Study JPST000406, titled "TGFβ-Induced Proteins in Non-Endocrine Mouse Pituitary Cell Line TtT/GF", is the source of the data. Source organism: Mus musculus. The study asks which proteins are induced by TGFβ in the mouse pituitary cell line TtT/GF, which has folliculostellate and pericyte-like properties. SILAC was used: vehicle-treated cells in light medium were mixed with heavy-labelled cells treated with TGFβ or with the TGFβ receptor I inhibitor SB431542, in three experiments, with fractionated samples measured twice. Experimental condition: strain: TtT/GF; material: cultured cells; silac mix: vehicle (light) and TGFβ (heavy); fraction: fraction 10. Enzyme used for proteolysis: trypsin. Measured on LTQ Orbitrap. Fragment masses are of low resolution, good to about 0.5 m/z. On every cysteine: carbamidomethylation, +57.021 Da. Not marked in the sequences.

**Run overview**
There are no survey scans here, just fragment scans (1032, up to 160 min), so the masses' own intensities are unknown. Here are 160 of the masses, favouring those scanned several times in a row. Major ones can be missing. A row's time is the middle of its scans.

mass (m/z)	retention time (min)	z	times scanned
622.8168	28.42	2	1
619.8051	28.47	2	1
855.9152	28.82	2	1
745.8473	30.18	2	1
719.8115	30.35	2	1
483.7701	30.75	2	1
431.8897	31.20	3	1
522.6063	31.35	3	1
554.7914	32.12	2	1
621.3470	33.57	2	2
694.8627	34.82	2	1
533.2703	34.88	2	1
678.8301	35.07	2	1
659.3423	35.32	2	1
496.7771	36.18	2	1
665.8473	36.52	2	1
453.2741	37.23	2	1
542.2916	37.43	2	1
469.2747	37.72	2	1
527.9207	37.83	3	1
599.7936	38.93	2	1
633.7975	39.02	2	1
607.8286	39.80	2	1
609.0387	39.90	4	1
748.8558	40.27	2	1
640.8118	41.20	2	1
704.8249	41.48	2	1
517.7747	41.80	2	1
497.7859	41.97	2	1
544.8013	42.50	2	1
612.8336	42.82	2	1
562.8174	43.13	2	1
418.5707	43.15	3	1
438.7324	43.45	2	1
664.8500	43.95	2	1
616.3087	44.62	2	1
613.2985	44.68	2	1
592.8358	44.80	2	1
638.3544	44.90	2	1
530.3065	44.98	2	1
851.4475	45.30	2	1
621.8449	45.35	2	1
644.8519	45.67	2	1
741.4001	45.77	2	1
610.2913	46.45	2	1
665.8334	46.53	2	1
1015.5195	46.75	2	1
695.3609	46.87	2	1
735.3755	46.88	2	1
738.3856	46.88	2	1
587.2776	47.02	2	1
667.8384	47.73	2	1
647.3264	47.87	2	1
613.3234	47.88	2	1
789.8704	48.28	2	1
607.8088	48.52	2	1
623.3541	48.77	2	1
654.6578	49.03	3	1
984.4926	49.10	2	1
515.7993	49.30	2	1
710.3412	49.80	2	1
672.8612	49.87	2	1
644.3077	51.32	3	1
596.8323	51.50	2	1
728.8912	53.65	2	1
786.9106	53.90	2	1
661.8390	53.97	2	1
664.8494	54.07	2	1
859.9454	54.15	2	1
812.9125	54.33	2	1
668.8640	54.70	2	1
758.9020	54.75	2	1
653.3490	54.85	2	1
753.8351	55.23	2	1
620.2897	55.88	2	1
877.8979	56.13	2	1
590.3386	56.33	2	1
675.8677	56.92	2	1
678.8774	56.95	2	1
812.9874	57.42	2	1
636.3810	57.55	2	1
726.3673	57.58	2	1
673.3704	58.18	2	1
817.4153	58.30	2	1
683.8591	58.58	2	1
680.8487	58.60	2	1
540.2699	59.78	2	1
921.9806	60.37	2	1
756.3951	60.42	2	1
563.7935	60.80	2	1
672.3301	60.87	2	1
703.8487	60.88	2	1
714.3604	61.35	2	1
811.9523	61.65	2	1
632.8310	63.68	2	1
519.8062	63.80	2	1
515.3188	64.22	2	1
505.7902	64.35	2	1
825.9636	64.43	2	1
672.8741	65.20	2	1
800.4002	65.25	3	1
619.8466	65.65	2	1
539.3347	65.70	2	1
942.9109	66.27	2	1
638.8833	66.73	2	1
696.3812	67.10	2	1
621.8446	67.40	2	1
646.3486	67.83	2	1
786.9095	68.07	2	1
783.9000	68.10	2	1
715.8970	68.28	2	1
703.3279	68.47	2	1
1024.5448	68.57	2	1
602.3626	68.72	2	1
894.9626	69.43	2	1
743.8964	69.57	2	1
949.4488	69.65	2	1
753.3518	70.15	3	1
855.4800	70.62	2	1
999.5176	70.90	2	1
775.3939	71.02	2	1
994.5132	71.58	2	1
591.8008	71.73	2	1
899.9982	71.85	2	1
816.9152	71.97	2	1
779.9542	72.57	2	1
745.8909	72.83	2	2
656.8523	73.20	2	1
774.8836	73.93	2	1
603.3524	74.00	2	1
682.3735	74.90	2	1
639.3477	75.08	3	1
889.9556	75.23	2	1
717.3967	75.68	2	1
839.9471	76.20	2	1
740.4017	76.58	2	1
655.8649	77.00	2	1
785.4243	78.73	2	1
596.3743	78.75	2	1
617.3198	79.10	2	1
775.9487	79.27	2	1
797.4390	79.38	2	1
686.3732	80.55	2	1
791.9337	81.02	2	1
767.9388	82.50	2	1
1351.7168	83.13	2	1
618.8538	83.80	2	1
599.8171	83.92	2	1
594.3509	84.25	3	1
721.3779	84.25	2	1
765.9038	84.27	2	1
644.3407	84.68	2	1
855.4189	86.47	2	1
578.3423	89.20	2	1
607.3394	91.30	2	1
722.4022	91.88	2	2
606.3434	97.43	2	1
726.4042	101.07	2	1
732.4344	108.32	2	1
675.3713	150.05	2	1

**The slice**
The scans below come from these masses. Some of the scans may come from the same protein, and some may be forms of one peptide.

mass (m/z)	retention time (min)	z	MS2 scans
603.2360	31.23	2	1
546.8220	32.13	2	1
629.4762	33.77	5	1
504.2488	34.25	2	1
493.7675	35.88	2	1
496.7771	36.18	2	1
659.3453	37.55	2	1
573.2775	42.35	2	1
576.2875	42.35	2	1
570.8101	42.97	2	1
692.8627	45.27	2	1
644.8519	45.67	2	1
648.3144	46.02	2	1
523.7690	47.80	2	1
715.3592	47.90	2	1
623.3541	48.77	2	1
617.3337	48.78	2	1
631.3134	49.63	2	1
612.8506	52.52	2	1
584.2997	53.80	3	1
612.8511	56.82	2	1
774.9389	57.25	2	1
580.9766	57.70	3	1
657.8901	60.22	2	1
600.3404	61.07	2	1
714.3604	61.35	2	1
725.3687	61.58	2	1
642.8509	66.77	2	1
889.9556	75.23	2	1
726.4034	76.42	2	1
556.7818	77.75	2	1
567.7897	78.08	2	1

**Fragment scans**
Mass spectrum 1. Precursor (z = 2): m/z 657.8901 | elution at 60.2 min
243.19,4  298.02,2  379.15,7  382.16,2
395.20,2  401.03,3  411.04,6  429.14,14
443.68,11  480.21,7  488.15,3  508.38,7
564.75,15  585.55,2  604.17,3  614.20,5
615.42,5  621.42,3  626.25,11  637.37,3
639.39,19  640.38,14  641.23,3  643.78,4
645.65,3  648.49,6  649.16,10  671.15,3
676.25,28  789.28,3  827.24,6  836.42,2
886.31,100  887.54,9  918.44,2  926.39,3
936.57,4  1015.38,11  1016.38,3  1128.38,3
Peak labels: 379.15 is y3 +PTR[Label:13C(6)]; 480.21 is y4 +T; 676.25 is y6 +PV; 789.28 is y7 +L; 395.20 is y7++; 886.31 is y8 +P; 443.68 is y8++; 1015.38 is y9 +E; 564.75 is y10++ +I; 614.20 is y11++ +V; 429.14 is b4; 639.39 is b6 +PL; 936.57 is b9 +PVT; 411.04 is b4-H2O; 621.42 is b6-H2O; 918.44 is b9-H2O; 401.03 is a4; 1016.38 is y9 iso1
Sequence: SVIEPLPVTPTR[Label:13C(6)]
P(correct): 0.99
Other contenders: none

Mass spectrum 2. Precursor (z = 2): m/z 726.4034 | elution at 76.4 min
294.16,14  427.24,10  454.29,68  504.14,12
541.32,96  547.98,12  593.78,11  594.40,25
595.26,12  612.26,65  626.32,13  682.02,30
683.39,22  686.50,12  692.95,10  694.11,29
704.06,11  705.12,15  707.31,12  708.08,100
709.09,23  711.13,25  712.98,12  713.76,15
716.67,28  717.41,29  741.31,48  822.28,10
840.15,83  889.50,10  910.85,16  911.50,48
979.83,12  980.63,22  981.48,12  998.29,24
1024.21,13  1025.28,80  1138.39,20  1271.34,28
Peak labels: 294.16 is y2 +IR[Label:13C(6)]; 454.29 is y3 +C; 741.31 is y6 +EAS; 840.15 is y7 +V; 1025.28 is y9 +NA; 1138.39 is y10 +I; 626.32 is y11++ +L; 427.24 is b4; 711.13 is b7 +NAV; 998.29 is b10 +EAS; 1271.34 is b12 +CI; 541.32 is b5 or y4; 594.40 is b6-H2O or y5-H2O; 612.26 is y5 or b6; 822.28 is b8-H2O or y7-H2O; 911.50 is y8 or b9; 717.41 is precursor-H2O++
Sequence: SLLINAVEASCIR[Label:13C(6)]
P(correct): 0.99
Other contenders: none

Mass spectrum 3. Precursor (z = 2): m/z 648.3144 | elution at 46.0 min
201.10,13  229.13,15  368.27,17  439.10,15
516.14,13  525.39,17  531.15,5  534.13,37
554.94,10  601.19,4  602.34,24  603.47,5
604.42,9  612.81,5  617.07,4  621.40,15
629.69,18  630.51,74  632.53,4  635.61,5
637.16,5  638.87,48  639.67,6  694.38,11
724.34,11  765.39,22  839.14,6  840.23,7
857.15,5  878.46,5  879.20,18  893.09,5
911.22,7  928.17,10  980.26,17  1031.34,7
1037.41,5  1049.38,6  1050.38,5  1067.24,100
Peak labels: 368.27 is y3 +SQK[Label:13C(6)]; 439.10 is y4 +A; 602.34 is y5 +Y; 765.39 is y6 +Y; 879.20 is y7 +N; 980.26 is y8 +T; 1067.24 is y9 +S; 534.13 is y9++; 229.13 is b2 +DI; 531.15 is b5 +STN; 694.38 is b6 +Y; 857.15 is b7 +Y; 928.17 is b8 +A; 1049.38 is y9-H2O; 525.39 is y9-H2O++; 839.14 is b7-H2O; 840.23 is b7-NH3; 911.22 is b8-NH3; 201.10 is a2; 638.87 is precursor-H2O++; 603.47 is y5 iso1
Sequence: DISTNYYASQK[Label:13C(6)]
P(correct): 0.99
Other contenders: none

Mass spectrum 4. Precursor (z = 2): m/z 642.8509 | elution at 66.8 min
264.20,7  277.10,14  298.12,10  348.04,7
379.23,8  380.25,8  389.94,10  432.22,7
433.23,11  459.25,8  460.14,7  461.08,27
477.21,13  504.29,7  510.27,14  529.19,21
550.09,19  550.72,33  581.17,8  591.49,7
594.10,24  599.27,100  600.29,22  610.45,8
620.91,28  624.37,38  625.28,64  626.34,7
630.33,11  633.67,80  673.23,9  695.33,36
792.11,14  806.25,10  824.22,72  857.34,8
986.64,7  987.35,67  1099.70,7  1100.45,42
Peak labels: 594.10 is y5; 695.33 is y6 +T; 348.04 is y6++; 824.22 is y7 +E; 987.35 is y8 +Y; 1100.45 is y9 +L; 550.72 is y9++; 298.12 is b3 +IAL; 461.08 is b4 +Y; 379.23 is y3-NH3; 806.25 is y7-H2O; 673.23 is b6-H2O; 433.23 is a4; 633.67 is precursor-H2O++
Sequence: IALYETPTGWK[Label:13C(6)]
P(correct): 0.99
Other contenders: none

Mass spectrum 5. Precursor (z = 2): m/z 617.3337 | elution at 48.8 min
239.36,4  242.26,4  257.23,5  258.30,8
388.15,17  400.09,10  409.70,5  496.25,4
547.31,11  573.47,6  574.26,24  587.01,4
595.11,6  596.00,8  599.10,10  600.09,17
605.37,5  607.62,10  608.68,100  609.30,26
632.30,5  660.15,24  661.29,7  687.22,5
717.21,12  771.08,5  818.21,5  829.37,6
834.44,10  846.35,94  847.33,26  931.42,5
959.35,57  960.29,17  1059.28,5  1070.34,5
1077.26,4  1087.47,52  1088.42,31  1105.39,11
Peak labels: 388.15 is y3 +LQK; 574.26 is y5 +GE; 687.22 is y6 +L; 834.44 is y7 +F; 400.09 is b3 +RNE; 547.31 is b4 +F; 660.15 is b5 +L; 717.21 is b6 +G; 846.35 is b7 +E; 959.35 is b8 +L; 1087.47 is b9 +Q; 829.37 is b7-NH3; 1070.34 is b9-NH3; 632.30 is a5; 931.42 is a8; 609.30 is precursor-NH3++; 661.29 is b5 iso1; 847.33 is b7 iso1; 960.29 is b8 iso1; 1088.42 is b9 iso1
Sequence: RNEFLGELQK
P(correct): 0.99
Other contenders: none

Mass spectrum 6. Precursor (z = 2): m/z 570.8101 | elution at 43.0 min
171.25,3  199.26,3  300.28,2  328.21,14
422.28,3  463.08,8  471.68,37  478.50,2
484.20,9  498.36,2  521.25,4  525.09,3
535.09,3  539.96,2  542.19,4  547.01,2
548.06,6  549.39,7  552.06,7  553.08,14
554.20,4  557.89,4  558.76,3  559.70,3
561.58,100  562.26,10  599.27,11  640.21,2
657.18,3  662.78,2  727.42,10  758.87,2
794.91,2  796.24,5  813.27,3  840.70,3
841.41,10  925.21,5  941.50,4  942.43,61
Peak labels: 328.21 is y2 +FR[Label:13C(6)]; 484.20 is y4 +GV; 599.27 is y5 +D; 727.42 is y6 +Q; 841.41 is y7 +N; 942.43 is y8 +T; 471.68 is y8++; 521.25 is y9++ +V; 199.26 is b2 +VV; 542.19 is b5 +TNQ; 657.18 is b6 +D; 813.27 is b8 +GV; 640.21 is b6-NH3; 171.25 is a2; 561.58 is precursor-H2O++
Sequence: VVTNQDGVFR[Label:13C(6)]
P(correct): 0.99
Other contenders: none

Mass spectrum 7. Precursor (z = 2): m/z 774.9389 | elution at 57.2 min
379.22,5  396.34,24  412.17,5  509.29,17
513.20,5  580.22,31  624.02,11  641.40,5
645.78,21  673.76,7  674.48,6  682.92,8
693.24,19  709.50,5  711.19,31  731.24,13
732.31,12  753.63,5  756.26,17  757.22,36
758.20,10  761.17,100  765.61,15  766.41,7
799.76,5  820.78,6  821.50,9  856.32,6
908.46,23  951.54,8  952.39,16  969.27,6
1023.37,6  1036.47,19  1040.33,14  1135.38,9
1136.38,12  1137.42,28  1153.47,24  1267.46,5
Peak labels: none made
Sequence: no peptide assigned

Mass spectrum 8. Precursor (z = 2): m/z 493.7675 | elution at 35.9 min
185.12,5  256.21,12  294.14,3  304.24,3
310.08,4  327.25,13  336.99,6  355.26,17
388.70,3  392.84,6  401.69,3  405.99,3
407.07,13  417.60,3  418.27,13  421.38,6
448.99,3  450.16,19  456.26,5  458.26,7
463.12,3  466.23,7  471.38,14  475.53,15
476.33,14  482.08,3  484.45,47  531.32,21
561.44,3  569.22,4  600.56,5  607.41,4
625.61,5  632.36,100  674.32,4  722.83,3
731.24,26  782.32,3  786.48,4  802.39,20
Peak labels: 304.24 is y2 +ER; 418.27 is y3 +N; 531.32 is y4 +L; 632.36 is y5 +T; 802.39 is y7 +AV; 450.16 is y8++ +P; 185.12 is b2 +SP; 256.21 is b3 +A; 355.26 is b4 +V; 456.26 is b5 +T; 569.22 is b6 +L; 327.25 is a4; 484.45 is precursor-H2O++
Sequence: SPAVTLNER
P(correct): 0.99
Other contenders: none

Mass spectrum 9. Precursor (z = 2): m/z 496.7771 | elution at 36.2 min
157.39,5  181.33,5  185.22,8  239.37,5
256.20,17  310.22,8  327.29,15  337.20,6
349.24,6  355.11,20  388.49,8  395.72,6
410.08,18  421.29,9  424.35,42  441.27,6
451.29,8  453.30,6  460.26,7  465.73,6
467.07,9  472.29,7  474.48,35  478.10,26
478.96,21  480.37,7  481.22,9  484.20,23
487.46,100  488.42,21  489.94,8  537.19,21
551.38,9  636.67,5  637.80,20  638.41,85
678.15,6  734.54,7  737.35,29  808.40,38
Compared with scan 8, the neutral mass is about 6.02 Da heavier. The peaks in common include scan 8's b2, b3 and b4. Moved by the same mass: that scan's y2 to 310.22, y3 to 424.35, y4 to 537.19, y5 to 638.41, y7 to 808.40.
Peak labels: 181.33 is y1 +R[Label:13C(6)]; 310.22 is y2 +E; 424.35 is y3 +N; 537.19 is y4 +L; 638.41 is y5 +T; 737.35 is y6 +V; 808.40 is y7 +A; 453.30 is y8++ +P; 185.22 is b2 +SP; 256.20 is b3 +A; 355.11 is b4 +V; 337.20 is b4-H2O; 551.38 is b6-H2O; 327.29 is a4; 487.46 is precursor-H2O++
Sequence: SPAVTLNER[Label:13C(6)]
P(correct): 0.99
Other contenders: none

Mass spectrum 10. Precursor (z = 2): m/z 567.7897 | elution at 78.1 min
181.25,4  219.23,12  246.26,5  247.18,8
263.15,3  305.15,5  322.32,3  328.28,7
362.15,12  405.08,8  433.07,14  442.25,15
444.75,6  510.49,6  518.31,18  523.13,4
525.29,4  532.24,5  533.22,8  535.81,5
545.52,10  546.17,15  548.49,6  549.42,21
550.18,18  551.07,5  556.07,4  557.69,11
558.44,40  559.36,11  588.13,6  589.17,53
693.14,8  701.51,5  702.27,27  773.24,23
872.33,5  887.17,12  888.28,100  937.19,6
Peak labels: 181.25 is y1 +R[Label:13C(6)]; 328.28 is y2 +F; 442.25 is y3 +N; 589.17 is y4 +M[Oxidation]; 702.27 is y5 +I; 773.24 is y6 +A; 888.28 is y7 +D; 444.75 is y7++; 518.31 is y8++ +F; 247.18 is b2 +VF; 362.15 is b3 +D; 433.07 is b4 +A; 546.17 is b5 +I; 693.14 is b6 +M[Oxidation]; 937.19 is b8-NH3; 219.23 is a2; 405.08 is a4; 558.44 is precursor-H2O++
Sequence: VFDAIM[Oxidation]NFR[Label:13C(6)]
P(correct): 0.99
Other contenders: none

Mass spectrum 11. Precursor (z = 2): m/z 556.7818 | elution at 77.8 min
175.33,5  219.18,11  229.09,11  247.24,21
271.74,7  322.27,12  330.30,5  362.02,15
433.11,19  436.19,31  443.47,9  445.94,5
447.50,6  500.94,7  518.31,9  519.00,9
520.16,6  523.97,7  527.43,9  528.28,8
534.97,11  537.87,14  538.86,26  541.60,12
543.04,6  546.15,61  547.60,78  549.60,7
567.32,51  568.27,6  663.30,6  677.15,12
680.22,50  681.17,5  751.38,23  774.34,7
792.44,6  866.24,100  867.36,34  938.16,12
Relative to scan 10, the neutral mass is about 22.02 Da lighter. The peaks in common include scan 10's b2, b3, b4 and b5. Shifted by that mass: scan 10's y4 to 567.32, y5 to 680.22, y6 to 751.38, y7 to 866.24.
Peak labels: 322.27 is y2 +FR; 436.19 is y3 +N; 567.32 is y4 +M; 680.22 is y5 +I; 751.38 is y6 +A; 866.24 is y7 +D; 247.24 is b2 +VF; 362.02 is b3 +D; 433.11 is b4 +A; 546.15 is b5 +I; 677.15 is b6 +M; 938.16 is b8 +NF; 663.30 is y5-NH3; 229.09 is b2-H2O; 774.34 is b7-NH3; 219.18 is a2; 547.60 is precursor-H2O++; 568.27 is y4 iso1; 681.17 is y5 iso1; 867.36 is y7 iso1
Sequence: VFDAIMNFR
P(correct): 0.99
Other contenders: none

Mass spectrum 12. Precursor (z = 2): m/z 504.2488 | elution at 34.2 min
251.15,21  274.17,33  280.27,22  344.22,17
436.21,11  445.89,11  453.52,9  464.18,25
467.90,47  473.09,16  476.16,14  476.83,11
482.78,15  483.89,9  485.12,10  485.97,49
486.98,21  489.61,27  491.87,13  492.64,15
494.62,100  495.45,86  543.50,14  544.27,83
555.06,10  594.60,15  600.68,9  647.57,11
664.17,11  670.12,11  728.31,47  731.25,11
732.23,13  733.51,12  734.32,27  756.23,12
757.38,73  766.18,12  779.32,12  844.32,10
Peak labels: 344.22 is y2 +YR[Label:13C(6)]; 473.09 is y3 +E; 544.27 is y4 +A; 757.38 is y7 +GGV; 844.32 is y8 +S; 251.15 is b2 +YS; 464.18 is b5 +GGV; 664.17 is b7 +AE; 436.21 is a5
Sequence: YSGGVAEYR[Label:13C(6)]
P(correct): 0.99
Other contenders: none

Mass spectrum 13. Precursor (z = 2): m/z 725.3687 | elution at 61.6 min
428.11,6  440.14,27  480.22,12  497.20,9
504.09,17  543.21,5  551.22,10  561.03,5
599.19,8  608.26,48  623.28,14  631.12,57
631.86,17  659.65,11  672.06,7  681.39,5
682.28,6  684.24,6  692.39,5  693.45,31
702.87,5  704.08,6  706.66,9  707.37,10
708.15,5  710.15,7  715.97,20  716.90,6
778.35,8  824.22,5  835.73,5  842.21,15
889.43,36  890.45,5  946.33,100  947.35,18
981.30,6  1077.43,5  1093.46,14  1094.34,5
Peak labels: 480.22 is y4; 551.22 is y5 +A; 608.26 is y6 +G; 889.43 is y9 +PAL; 946.33 is y10 +G; 1093.46 is y11 +M[Oxidation]; 631.12 is y13++ +PA; 659.65 is y14++ +G; 504.09 is b5; 561.03 is b6 +G; 842.21 is b9 +PAL; 543.21 is b6-H2O; 824.22 is b9-H2O; 890.45 is y9 iso1; 947.35 is y10 iso1; 1094.34 is y11 iso1
Sequence: MGPAM[Oxidation]GPALGAGIER[Label:13C(6)]
P(correct): 0.80
Other contenders: M[Oxidation]GPAMGPALGAGIER[Label:13C(6)] (confidence 0.20)
The fragments leave the site open.

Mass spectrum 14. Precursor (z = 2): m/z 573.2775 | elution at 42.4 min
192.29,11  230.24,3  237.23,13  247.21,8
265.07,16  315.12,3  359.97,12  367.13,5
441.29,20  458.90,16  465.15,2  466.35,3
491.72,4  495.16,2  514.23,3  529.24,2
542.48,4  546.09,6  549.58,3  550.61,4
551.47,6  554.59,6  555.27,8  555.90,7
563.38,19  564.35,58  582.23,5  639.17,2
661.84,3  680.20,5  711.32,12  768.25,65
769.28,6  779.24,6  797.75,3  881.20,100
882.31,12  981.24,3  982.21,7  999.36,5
Peak labels: 367.13 is y3 +GYK; 495.16 is y4 +Q; 582.23 is y5 +S; 711.32 is y6 +E; 768.25 is y7 +G; 881.20 is y8 +L; 441.29 is y8++; 491.72 is y9++ +T; 265.07 is b2 +YT; 779.24 is b7; 999.36 is b9 +GY; 359.97 is b3-H2O; 546.09 is b5-H2O; 564.35 is precursor-H2O++; 769.28 is y7 iso1; 882.31 is y8 iso1
Sequence: YTLGESQGYK
P(correct): 0.99
Other contenders: none

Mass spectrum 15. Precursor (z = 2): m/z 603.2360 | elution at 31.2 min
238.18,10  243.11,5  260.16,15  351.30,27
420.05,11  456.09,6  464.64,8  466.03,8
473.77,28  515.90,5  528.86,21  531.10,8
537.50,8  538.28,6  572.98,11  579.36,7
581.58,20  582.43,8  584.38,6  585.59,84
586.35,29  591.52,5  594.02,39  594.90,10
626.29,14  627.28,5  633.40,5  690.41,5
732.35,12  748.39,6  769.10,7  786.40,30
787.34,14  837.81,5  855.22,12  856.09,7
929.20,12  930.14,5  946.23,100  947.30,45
Peak labels: 238.18 is y2 +GR[Label:13C(6)]; 351.30 is y3 +L; 466.03 is y4 +D; 626.29 is y5 +C; 786.40 is y6 +C; 946.23 is y7 +C; 473.77 is y7++; 260.16 is b2 +MQ; 420.05 is b3 +C; 855.22 is b6 +CCD; 528.86 is y8-H2O++; 243.11 is b2-NH3; 594.02 is precursor-H2O++; 627.28 is y5 iso1; 787.34 is y6 iso1; 856.09 is b6 iso1; 947.30 is y7 iso1
Sequence: MQCCCDLGR[Label:13C(6)]
P(correct): 0.99
Other contenders: none

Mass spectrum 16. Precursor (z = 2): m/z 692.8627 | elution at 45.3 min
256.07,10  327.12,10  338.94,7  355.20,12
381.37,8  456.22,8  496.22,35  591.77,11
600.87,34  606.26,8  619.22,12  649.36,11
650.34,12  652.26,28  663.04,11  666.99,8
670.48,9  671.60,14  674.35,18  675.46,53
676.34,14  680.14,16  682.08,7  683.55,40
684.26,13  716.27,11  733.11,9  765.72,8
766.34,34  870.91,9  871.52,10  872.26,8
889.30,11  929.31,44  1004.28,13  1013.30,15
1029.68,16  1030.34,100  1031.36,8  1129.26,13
Peak labels: 496.22 is y4; 652.26 is y6 +GV; 766.34 is y7 +N; 929.31 is y8 +Y; 1030.34 is y9 +T; 1129.26 is y10 +V; 600.87 is y11++ +A; 256.07 is b3 +LAA; 355.20 is b4 +V; 456.22 is b5 +T; 619.22 is b6 +Y; 733.11 is b7 +N; 889.30 is b9 +GV; 1004.28 is b10 +D; 1013.30 is y9-NH3; 716.27 is b7-NH3; 872.26 is b9-NH3; 327.12 is a4; 683.55 is precursor-H2O++; 1031.36 is y9 iso1
Sequence: LAAVTYNGVDNNK[Label:13C(6)]
P(correct): 0.99
Other contenders: none

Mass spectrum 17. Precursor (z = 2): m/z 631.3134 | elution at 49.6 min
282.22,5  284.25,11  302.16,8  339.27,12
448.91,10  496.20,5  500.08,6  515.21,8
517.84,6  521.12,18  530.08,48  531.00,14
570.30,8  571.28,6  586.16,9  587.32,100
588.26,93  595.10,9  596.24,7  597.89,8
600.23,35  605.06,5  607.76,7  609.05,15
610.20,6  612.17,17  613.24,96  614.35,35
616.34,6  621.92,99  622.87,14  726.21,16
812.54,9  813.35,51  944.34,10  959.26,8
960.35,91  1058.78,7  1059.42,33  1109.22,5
Peak labels: 282.22 is y2 +EK[Label:13C(6)]; 339.27 is y3 +G; 726.21 is y6 +CNL; 813.35 is y7 +S; 960.35 is y8 +F; 1059.42 is y9 +V; 530.08 is y9++; 302.16 is b3 +TTV; 448.91 is b4 +F; 1109.22 is b10; 521.12 is y9-H2O++; 621.92 is precursor-H2O++
Sequence: TTVFSCNLGEK[Label:13C(6)]
P(correct): 0.99
Other contenders: none

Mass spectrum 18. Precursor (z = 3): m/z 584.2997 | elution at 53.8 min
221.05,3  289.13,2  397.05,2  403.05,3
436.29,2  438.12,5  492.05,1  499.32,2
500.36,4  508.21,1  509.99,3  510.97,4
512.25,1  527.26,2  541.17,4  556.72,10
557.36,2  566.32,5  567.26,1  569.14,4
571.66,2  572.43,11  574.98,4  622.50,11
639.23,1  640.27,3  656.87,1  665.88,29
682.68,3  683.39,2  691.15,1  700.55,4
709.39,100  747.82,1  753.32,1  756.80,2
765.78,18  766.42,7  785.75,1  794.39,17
Peak labels: 436.29 is y7++; 500.36 is y8++ +Q; 556.72 is y9++ +I; 622.50 is y10++ +M; 665.88 is y11++ +S; 709.39 is y12++ +S; 765.78 is y13++ +I; 794.39 is y14++ +G; 221.05 is b2 +YG
Sequence: YGISSMIQSQEK[Label:13C(6)]PDR[Label:13C(6)]
P(correct): 0.99
Other contenders: none

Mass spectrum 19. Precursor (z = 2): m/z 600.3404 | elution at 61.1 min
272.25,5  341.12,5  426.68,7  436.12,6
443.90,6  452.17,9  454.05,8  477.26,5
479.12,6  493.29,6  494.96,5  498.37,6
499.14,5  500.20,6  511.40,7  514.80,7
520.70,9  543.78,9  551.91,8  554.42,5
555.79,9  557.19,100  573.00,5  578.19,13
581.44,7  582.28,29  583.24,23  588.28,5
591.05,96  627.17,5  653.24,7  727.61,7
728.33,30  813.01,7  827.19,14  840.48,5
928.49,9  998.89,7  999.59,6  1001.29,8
Peak labels: 498.37 is y4; 627.17 is y5 +E; 728.33 is y6 +T; 827.19 is y7 +V; 928.49 is y8 +T; 999.59 is y9 +A; 500.20 is y9++; 543.78 is y10++ +S; 272.25 is b3 +LSA; 454.05 is b5-H2O; 591.05 is precursor-H2O++
Sequence: LSATVTEAFVR[Label:13C(6)]
P(correct): 0.99
Other contenders: none

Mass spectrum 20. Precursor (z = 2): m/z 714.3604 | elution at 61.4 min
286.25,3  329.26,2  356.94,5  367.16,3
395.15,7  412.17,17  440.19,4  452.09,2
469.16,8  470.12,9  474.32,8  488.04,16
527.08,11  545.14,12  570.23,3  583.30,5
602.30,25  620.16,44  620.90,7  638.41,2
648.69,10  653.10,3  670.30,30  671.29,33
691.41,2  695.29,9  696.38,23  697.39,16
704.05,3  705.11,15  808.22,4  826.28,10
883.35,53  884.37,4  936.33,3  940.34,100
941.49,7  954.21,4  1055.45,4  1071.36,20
Peak labels: 474.32 is y4; 602.30 is y6 +GA; 883.35 is y9 +PAL; 940.34 is y10 +G; 1071.36 is y11 +M; 620.16 is y13++ +PA; 648.69 is y14++ +G; 356.94 is b4; 488.04 is b5 +M; 826.28 is b9; 954.21 is b11 +GA; 470.12 is b5-H2O; 695.29 is b8-H2O; 808.22 is b9-H2O; 936.33 is b11-H2O; 527.08 is b6-H2O or y5-H2O; 545.14 is y5 or b6; 705.11 is precursor-H2O++; 884.37 is y9 iso1; 941.49 is y10 iso1
Sequence: MGPAMGPALGAGIER
P(correct): 0.99
Other contenders: none

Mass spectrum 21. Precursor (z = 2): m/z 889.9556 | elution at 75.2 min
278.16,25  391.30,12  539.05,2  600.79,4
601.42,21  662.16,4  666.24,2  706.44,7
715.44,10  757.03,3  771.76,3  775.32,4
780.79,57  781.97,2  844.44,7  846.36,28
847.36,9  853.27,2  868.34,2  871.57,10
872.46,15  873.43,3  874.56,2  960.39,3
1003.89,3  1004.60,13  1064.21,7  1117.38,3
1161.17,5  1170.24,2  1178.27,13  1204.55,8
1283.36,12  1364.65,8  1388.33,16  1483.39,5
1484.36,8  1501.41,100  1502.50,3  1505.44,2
Peak labels: 278.16 is y2 +PR[Label:13C(6)]; 391.30 is y3 +I; 601.42 is y5 +PI; 715.44 is y6 +N; 844.44 is y7 +E; 1004.60 is y8 +C; 1117.38 is y9 +I; 1204.55 is y10 +S; 1364.65 is y11 +C; 780.79 is y13++ +PV; 662.16 is b6; 775.32 is b7 +I; 1064.21 is b9 +CE; 1178.27 is b10 +N; 1388.33 is b12 +PI; 1501.41 is b13 +I; 771.76 is y13-H2O++; 1502.50 is b13 iso1
Sequence: FAPVCSICENPIIPR[Label:13C(6)]
P(correct): 0.99
Other contenders: none

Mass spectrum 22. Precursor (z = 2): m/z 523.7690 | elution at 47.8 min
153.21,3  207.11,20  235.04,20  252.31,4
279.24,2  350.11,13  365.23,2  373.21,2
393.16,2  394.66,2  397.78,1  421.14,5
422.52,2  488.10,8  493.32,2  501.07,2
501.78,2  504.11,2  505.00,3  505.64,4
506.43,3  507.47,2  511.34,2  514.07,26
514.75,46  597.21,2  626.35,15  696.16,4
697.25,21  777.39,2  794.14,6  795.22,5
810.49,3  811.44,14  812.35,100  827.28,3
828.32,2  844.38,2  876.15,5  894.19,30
Peak labels: 153.21 is y1 +K[Label:13C(6)]; 252.31 is y2 +V; 365.23 is y3 +L; 626.35 is y5 +TC; 697.25 is y6 +A; 812.35 is y7 +D; 235.04 is b2 +AY; 350.11 is b3 +D; 421.14 is b4 +A; 894.19 is b8; 504.11 is b5-H2O; 777.39 is b7-H2O; 876.15 is b8-H2O; 207.11 is a2; 514.75 is precursor-H2O++
Sequence: AYDATCLVK[Label:13C(6)]
P(correct): 0.99
Other contenders: none

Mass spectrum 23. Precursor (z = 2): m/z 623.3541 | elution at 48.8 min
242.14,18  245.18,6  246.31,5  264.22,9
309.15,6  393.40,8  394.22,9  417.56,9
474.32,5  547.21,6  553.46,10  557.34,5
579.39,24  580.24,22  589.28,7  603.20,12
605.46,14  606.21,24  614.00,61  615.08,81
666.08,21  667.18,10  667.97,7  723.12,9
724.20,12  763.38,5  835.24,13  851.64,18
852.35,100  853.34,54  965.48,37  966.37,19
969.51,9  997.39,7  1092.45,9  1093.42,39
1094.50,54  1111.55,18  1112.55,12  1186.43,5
Peak labels: 394.22 is y3 +LQK[Label:13C(6)]; 969.51 is y8; 553.46 is b4; 666.08 is b5 +L; 723.12 is b6 +G; 852.35 is b7 +E; 965.48 is b8 +L; 1093.42 is b9 +Q; 547.21 is b9++; 264.22 is y2-NH3; 835.24 is b7-NH3; 614.00 is precursor-H2O++; 615.08 is precursor-NH3++; 667.18 is b5 iso1; 853.34 is b7 iso1; 966.37 is b8 iso1
Sequence: R[Label:13C(6)]NEFLGELQK[Label:13C(6)]
P(correct): 0.99
Other contenders: none

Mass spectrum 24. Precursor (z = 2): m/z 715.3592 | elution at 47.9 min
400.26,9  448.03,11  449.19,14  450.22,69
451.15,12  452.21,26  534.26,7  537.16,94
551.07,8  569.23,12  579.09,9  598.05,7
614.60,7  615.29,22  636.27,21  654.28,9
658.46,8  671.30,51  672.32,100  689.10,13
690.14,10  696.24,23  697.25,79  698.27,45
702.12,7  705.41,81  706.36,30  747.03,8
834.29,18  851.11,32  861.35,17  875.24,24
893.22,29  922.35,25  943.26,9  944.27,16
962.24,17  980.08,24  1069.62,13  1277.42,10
Peak labels: 450.22 is y4; 537.16 is y5 +S; 636.27 is y6 +V; 851.11 is y8 +QS; 922.35 is y9 +A; 1069.62 is y10 +F; 615.29 is y11++ +C; 579.09 is b5; 893.22 is b8 +QSV; 980.08 is b9 +S; 1277.42 is b12 +PAE; 834.29 is y8-NH3; 689.10 is b6-H2O; 875.24 is b8-H2O; 962.24 is b9-H2O; 551.07 is a5; 451.15 is y4 iso1
Sequence: LSCFAQSVSPAEK[Label:13C(6)]
P(correct): 0.99
Other contenders: none

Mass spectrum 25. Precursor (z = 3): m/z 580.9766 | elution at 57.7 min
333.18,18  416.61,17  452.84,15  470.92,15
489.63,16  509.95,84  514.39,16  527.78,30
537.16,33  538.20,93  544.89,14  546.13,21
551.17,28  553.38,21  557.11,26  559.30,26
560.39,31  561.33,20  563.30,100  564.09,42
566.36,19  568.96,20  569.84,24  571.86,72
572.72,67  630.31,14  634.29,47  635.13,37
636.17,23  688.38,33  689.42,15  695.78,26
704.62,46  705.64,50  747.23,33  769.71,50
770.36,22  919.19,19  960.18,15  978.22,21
Peak labels: 333.18 is y3 +EGK; 559.30 is y5 +LL; 688.38 is y6 +E; 537.16 is y11++; 470.92 is b11++; 704.62 is b15++; 769.71 is b16++ +E; 689.42 is y6 iso1
Sequence: VSHVSTGGGASLELLEGK
P(correct): 0.75
Other contenders: none

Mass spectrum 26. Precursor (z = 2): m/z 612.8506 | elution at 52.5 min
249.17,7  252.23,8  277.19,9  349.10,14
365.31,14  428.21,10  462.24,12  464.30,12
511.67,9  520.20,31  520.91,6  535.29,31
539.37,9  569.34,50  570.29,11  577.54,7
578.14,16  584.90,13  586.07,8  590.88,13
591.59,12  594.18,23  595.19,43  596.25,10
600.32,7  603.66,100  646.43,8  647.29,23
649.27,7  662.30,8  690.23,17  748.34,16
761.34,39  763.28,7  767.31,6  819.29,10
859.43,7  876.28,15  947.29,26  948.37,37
Peak labels: 349.10 is y3 +PVK[Label:13C(6)]; 462.24 is y4 +L; 647.29 is y6 +GQ; 748.34 is y7 +T; 819.29 is y8 +A; 948.37 is y9 +E; 578.14 is b5; 763.28 is b7 +GQ; 876.28 is b8 +L; 859.43 is b8-NH3; 249.17 is a2; 603.66 is precursor-H2O++
Sequence: YLEATGQLPVK[Label:13C(6)]
P(correct): 0.99
Other contenders: none

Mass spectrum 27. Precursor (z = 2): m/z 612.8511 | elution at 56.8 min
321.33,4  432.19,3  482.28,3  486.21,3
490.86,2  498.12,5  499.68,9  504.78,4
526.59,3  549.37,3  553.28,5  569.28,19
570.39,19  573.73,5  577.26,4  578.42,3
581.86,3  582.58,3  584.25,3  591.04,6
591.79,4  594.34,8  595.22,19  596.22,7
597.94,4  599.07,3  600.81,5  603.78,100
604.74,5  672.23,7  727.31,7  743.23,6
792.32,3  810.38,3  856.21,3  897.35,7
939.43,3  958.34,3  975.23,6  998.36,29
Peak labels: 727.31 is y6; 897.35 is y8 +GL; 998.36 is y9 +T; 499.68 is y9++; 498.12 is b5; 432.19 is y4-H2O; 594.34 is b6-H2O; 958.34 is b9-NH3; 595.22 is b6-NH3 or y5-H2O; 603.78 is precursor-H2O++
Sequence: ILTGLNYEAPK[Label:13C(6)]
P(correct): 0.98
Other contenders: none

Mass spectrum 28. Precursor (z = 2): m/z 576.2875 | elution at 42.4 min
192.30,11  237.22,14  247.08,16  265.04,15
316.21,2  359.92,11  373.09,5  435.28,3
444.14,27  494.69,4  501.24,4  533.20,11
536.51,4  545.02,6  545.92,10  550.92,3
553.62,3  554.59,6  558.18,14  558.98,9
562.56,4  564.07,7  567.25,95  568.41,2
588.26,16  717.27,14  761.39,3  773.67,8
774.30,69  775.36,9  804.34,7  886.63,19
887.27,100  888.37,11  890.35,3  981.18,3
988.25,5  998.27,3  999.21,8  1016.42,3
Compared with scan 14, this peptide measures about 6.02 Da heavier. Recurring here: that scan's b2 and b9. Moved by the same mass: scan 14's y3 to 373.09, y4 to 501.24, y5 to 588.26, y6 to 717.27, y7 to 774.30.
Peak labels: 316.21 is y2 +YK[Label:13C(6)]; 373.09 is y3 +G; 501.24 is y4 +Q; 588.26 is y5 +S; 717.27 is y6 +E; 774.30 is y7 +G; 887.27 is y8 +L; 444.14 is y8++; 494.69 is y9++ +T; 265.04 is b2 +YT; 564.07 is b5 +LGE; 999.21 is b9; 247.08 is b2-H2O; 761.39 is b7-H2O; 567.25 is precursor-H2O++; 775.36 is y7 iso1; 888.37 is y8 iso1
Sequence: YTLGESQGYK[Label:13C(6)]
P(correct): 0.99
Other contenders: none

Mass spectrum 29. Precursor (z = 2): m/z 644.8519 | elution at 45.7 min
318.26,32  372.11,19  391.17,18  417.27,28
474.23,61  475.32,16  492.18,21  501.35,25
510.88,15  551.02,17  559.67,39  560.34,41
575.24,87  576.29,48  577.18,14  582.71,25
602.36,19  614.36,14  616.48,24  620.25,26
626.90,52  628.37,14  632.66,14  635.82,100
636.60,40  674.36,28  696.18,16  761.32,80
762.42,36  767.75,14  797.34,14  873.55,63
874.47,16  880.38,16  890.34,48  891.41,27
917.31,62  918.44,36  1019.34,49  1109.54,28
Peak labels: 318.26 is y2 +HR[Label:13C(6)]; 417.27 is y3 +V; 474.23 is y4 +G; 575.24 is y5 +T; 674.36 is y6 +V; 761.32 is y7 +S; 890.34 is y8 +E; 1019.34 is y9 +E; 559.67 is y10++ +V; 616.48 is y11++ +I; 501.35 is y9-H2O++; 696.18 is b7-H2O; 797.34 is b8-H2O; 635.82 is precursor-H2O++; 475.32 is y4 iso1; 762.42 is y7 iso1; 891.41 is y8 iso1
Sequence: GIVEESVTGVHR[Label:13C(6)]
P(correct): 0.99
Other contenders: none

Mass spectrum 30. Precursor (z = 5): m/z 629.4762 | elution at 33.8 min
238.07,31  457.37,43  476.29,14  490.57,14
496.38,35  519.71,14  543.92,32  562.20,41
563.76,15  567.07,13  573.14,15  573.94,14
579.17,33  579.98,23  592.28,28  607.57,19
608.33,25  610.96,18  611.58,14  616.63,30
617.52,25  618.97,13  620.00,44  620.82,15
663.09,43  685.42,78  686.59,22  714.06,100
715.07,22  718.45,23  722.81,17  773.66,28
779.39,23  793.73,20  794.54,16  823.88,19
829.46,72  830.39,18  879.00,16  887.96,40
Peak labels: 238.07 is y2 +GR[Label:13C(6)]; 543.92 is y9++; 714.06 is y13++; 793.73 is y14++ +C; 829.46 is y15++ +A; 562.20 is b9++; 779.39 is b13++; 887.96 is b15++ +CG; 663.09 is b17+++ +PD; 879.00 is b15-H2O++; 773.66 is y20+++ or b20+++
Sequence: CEHSQALHCHPEACGPDATCVNR[Label:13C(6)]PDGR[Label:13C(6)]
P(correct): 0.90
Other contenders: none

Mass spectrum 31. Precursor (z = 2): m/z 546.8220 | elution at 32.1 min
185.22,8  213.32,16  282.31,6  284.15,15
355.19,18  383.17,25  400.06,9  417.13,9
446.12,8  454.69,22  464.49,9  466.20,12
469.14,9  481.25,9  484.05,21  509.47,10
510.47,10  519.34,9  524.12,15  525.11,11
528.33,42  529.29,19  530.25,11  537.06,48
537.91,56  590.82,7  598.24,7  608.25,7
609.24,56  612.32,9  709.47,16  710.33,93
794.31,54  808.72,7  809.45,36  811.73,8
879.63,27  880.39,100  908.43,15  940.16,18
Peak labels: 481.25 is y4; 609.24 is y6 +GA; 710.33 is y7 +T; 809.45 is y8 +V; 880.39 is y9 +A; 284.15 is b3 +IVA; 383.17 is b4 +V; 612.32 is b7 +TGA; 466.20 is b5-H2O; 794.31 is b9-H2O; 185.22 is a2; 355.19 is a4; 537.91 is precursor-H2O++
Sequence: IVAVTGAEAQK[Label:13C(6)]
P(correct): 0.99
Other contenders: none

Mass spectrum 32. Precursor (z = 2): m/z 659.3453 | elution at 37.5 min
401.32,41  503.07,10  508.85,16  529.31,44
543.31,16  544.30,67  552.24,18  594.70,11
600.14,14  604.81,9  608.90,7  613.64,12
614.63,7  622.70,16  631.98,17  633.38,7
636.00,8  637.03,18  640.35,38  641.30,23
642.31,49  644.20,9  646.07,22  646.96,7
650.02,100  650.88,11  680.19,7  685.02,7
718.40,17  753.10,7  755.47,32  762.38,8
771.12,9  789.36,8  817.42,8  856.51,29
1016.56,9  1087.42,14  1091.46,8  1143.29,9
Peak labels: 401.32 is y3 +PER; 529.31 is y4 +K; 642.31 is y5 +L; 755.47 is y6 +I; 856.51 is y7 +T; 1016.56 is y8 +C; 508.85 is y8++; 544.30 is y9++ +A; 608.90 is y10++ +E; 789.36 is b7; 650.02 is precursor-H2O++
Sequence: TEACTILKPER
P(correct): 0.99
Other contenders: none

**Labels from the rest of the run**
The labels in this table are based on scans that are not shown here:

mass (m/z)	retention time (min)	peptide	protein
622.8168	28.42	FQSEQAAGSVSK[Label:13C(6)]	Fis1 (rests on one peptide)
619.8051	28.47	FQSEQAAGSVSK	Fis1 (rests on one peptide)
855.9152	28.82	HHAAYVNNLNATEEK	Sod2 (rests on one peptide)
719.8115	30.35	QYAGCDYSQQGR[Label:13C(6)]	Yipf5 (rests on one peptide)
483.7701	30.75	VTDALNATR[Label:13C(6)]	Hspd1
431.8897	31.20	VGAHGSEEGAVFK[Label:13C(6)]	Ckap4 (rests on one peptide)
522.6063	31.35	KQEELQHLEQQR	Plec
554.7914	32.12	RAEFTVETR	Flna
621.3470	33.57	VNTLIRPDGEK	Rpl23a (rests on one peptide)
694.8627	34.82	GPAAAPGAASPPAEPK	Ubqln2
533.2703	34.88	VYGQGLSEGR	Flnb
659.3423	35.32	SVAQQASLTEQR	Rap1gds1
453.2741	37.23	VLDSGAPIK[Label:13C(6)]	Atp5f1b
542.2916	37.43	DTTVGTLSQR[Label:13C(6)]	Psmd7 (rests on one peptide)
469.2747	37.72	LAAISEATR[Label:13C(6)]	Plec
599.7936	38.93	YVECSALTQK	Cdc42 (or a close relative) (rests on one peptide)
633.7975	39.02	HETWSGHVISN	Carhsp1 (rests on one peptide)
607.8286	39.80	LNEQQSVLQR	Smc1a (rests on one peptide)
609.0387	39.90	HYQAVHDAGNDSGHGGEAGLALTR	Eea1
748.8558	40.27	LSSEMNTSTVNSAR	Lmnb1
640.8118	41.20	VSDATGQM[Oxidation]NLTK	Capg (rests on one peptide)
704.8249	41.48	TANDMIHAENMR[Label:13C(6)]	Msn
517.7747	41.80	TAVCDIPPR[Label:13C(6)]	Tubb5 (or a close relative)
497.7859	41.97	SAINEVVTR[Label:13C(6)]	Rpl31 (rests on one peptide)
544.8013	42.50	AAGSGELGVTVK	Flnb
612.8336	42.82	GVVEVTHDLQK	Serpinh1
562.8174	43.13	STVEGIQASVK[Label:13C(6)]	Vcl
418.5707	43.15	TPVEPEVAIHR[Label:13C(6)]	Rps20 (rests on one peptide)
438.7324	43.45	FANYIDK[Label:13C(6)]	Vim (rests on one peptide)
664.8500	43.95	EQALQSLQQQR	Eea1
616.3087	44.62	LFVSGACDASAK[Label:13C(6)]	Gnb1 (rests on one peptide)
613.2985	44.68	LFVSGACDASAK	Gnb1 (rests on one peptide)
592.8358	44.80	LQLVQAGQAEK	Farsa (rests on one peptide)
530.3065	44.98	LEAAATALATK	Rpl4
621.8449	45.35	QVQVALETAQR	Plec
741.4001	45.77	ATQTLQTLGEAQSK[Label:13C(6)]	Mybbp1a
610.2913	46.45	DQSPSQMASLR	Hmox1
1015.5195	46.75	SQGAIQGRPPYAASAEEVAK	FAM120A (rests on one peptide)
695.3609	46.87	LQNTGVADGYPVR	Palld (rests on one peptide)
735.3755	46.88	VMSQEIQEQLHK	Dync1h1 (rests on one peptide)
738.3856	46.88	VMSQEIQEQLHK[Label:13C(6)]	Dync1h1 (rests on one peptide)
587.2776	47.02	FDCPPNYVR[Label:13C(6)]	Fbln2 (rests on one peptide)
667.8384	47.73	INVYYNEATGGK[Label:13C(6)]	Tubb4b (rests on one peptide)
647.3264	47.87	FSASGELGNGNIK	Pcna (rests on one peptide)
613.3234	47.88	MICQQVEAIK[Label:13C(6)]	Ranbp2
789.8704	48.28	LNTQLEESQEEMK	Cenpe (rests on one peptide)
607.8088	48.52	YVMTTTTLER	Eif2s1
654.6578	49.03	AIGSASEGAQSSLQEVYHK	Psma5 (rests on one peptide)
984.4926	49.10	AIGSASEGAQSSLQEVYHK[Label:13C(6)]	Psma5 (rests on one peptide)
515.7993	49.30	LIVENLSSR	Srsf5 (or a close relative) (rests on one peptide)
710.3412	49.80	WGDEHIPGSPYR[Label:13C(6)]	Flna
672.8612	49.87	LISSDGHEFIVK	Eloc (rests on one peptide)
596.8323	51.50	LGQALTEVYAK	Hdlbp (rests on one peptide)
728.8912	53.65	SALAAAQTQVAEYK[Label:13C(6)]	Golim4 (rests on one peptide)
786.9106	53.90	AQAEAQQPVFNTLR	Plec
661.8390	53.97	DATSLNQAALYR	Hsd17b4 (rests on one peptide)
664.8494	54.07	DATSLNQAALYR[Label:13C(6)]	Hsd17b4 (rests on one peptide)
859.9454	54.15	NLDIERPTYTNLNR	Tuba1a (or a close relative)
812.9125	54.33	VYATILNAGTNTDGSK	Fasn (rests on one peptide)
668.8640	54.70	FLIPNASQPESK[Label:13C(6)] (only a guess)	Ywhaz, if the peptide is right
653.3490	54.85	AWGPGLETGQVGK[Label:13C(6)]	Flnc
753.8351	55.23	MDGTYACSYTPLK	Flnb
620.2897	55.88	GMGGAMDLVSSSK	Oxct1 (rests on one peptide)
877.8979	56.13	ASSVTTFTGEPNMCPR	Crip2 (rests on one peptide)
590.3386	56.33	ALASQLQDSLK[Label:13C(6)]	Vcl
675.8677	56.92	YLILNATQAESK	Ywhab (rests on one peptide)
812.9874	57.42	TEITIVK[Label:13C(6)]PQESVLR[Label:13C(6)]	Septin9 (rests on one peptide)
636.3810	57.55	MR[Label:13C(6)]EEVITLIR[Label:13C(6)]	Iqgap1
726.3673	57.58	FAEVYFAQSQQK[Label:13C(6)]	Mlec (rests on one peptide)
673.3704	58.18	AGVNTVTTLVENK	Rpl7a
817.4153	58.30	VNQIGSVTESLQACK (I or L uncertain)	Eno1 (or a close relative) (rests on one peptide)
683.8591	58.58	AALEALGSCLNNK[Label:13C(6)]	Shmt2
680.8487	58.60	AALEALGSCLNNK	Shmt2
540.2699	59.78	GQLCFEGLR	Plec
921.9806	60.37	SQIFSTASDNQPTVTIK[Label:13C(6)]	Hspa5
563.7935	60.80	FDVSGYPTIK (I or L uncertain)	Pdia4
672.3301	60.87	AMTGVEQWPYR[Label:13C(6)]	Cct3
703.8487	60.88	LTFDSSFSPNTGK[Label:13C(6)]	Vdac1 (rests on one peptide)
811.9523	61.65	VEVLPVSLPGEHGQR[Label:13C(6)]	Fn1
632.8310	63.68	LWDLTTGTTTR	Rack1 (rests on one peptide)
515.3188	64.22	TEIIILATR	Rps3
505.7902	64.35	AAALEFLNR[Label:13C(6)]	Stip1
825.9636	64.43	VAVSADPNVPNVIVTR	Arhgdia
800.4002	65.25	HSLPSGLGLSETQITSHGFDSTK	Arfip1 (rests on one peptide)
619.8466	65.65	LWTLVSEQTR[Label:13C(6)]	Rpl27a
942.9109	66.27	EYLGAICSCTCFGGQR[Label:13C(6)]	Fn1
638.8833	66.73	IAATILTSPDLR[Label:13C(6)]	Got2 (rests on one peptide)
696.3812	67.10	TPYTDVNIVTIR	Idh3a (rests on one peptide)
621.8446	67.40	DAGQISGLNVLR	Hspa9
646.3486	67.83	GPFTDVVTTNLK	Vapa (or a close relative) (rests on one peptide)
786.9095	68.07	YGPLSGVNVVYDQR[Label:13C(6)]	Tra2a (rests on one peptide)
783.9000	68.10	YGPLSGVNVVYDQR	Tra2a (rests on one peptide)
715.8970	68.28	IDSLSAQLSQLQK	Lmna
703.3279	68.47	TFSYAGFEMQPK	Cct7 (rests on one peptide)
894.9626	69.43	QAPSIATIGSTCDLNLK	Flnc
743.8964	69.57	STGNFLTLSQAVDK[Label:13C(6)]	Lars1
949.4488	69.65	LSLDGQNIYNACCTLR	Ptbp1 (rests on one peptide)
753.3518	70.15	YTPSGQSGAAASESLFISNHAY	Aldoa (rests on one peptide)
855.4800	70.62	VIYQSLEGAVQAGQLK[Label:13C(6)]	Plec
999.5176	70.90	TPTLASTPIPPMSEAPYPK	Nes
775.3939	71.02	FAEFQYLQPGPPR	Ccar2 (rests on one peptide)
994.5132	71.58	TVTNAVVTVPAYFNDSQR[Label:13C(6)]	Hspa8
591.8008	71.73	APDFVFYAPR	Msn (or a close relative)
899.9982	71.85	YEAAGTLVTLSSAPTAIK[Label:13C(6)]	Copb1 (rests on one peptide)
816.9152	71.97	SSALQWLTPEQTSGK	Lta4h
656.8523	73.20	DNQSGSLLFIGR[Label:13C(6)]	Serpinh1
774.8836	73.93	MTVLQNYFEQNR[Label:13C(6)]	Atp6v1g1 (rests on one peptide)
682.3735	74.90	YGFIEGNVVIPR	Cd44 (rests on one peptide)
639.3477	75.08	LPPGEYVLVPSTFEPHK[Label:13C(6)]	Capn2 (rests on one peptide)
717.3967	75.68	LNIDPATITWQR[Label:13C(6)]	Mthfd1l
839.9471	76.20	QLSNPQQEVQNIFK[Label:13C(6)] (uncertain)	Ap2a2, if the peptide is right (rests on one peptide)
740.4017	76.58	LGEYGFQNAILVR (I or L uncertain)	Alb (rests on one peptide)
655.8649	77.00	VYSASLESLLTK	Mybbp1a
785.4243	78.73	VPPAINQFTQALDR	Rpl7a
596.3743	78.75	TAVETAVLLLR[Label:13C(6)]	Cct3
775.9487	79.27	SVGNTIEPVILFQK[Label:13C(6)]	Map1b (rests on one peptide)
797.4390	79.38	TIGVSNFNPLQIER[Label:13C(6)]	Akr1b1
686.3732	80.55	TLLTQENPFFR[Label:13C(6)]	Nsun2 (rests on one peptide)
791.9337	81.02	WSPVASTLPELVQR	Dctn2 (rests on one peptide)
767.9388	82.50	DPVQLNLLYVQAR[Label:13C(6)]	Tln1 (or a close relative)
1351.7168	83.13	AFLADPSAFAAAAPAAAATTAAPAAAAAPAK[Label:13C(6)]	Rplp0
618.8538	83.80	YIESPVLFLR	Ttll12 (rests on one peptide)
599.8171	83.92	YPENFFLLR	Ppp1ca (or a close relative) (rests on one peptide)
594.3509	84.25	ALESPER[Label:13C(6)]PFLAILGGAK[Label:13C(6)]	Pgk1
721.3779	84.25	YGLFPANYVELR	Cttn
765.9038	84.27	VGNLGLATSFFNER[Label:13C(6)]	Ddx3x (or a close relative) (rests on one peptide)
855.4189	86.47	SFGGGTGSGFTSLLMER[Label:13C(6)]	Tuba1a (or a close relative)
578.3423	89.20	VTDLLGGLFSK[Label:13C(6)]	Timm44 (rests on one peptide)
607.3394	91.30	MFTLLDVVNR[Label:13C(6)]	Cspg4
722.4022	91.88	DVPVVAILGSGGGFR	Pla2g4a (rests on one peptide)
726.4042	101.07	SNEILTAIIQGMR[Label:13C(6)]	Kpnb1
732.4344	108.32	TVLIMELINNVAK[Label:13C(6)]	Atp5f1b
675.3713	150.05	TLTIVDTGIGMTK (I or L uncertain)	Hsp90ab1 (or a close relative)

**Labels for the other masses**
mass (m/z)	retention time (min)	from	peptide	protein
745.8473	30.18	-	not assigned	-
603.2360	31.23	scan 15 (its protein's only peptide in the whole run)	MQCCCDLGR[Label:13C(6)]	Fbn1 (rests on one peptide)
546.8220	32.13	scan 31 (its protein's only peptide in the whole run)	IVAVTGAEAQK[Label:13C(6)]	Aars1 (rests on one peptide)
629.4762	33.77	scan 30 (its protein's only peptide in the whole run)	CEHSQALHCHPEACGPDATCVNR[Label:13C(6)]PDGR[Label:13C(6)]	Hspg2 (rests on one peptide)
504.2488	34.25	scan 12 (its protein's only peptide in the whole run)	YSGGVAEYR[Label:13C(6)]	Gmpr2 (rests on one peptide)
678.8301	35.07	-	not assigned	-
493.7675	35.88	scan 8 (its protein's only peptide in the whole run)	SPAVTLNER	Bclaf1 (rests on one peptide)
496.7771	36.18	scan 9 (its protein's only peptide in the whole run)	SPAVTLNER[Label:13C(6)]	Bclaf1 (rests on one peptide)
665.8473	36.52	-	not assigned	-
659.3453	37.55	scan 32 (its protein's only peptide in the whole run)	TEACTILKPER	Prune2 (rests on one peptide)
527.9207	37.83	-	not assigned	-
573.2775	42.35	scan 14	YTLGESQGYK	Lta4h
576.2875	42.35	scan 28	YTLGESQGYK[Label:13C(6)]	Lta4h
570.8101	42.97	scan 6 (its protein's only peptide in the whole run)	VVTNQDGVFR[Label:13C(6)]	Sacm1l (rests on one peptide)
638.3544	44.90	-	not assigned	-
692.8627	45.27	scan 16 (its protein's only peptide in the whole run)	LAAVTYNGVDNNK[Label:13C(6)]	Septin7 (rests on one peptide)
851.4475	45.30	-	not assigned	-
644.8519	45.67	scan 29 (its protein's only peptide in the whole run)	GIVEESVTGVHR[Label:13C(6)]	Ahcyl2 (or a close relative) (rests on one peptide)
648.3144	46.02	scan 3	DISTNYYASQK[Label:13C(6)]	Hsp90b1
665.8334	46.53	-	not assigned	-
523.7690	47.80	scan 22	AYDATCLVK[Label:13C(6)]	Esd
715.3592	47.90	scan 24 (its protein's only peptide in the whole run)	LSCFAQSVSPAEK[Label:13C(6)]	Fscn1 (rests on one peptide)
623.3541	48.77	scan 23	R[Label:13C(6)]NEFLGELQK[Label:13C(6)]	Septin11 (or a close relative)
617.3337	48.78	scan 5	RNEFLGELQK	Septin11 (or a close relative)
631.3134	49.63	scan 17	TTVFSCNLGEK[Label:13C(6)]	Fabp5
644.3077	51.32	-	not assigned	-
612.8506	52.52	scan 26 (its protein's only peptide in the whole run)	YLEATGQLPVK[Label:13C(6)]	Gfm1 (rests on one peptide)
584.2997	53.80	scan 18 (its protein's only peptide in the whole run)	YGISSMIQSQEK[Label:13C(6)]PDR[Label:13C(6)]	Dars1 (rests on one peptide)
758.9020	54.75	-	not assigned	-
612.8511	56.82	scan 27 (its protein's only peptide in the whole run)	ILTGLNYEAPK[Label:13C(6)]	Nsdhl (rests on one peptide)
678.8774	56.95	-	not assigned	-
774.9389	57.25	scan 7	not assigned	-
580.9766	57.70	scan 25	VSHVSTGGGASLELLEGK (uncertain)	-
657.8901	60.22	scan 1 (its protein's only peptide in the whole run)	SVIEPLPVTPTR[Label:13C(6)]	Pak1 (rests on one peptide)
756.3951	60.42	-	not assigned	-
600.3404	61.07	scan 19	LSATVTEAFVR[Label:13C(6)]	Vars1
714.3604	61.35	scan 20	MGPAMGPALGAGIER	Hnrnpm
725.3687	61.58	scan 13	MGPAM[Oxidation]GPALGAGIER[Label:13C(6)] (site uncertain)	Hnrnpm
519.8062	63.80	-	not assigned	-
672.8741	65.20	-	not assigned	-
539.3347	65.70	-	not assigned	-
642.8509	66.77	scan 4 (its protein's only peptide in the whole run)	IALYETPTGWK[Label:13C(6)]	Pgm1 (rests on one peptide)
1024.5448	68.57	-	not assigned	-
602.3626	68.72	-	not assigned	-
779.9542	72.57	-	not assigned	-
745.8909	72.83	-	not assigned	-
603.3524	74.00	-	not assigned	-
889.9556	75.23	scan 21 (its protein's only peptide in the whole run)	FAPVCSICENPIIPR[Label:13C(6)]	Fblim1 (rests on one peptide)
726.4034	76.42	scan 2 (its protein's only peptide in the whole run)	SLLINAVEASCIR[Label:13C(6)]	Pycr2 (or a close relative) (rests on one peptide)
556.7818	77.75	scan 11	VFDAIMNFR	Eef2
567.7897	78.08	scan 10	VFDAIM[Oxidation]NFR[Label:13C(6)]	Eef2
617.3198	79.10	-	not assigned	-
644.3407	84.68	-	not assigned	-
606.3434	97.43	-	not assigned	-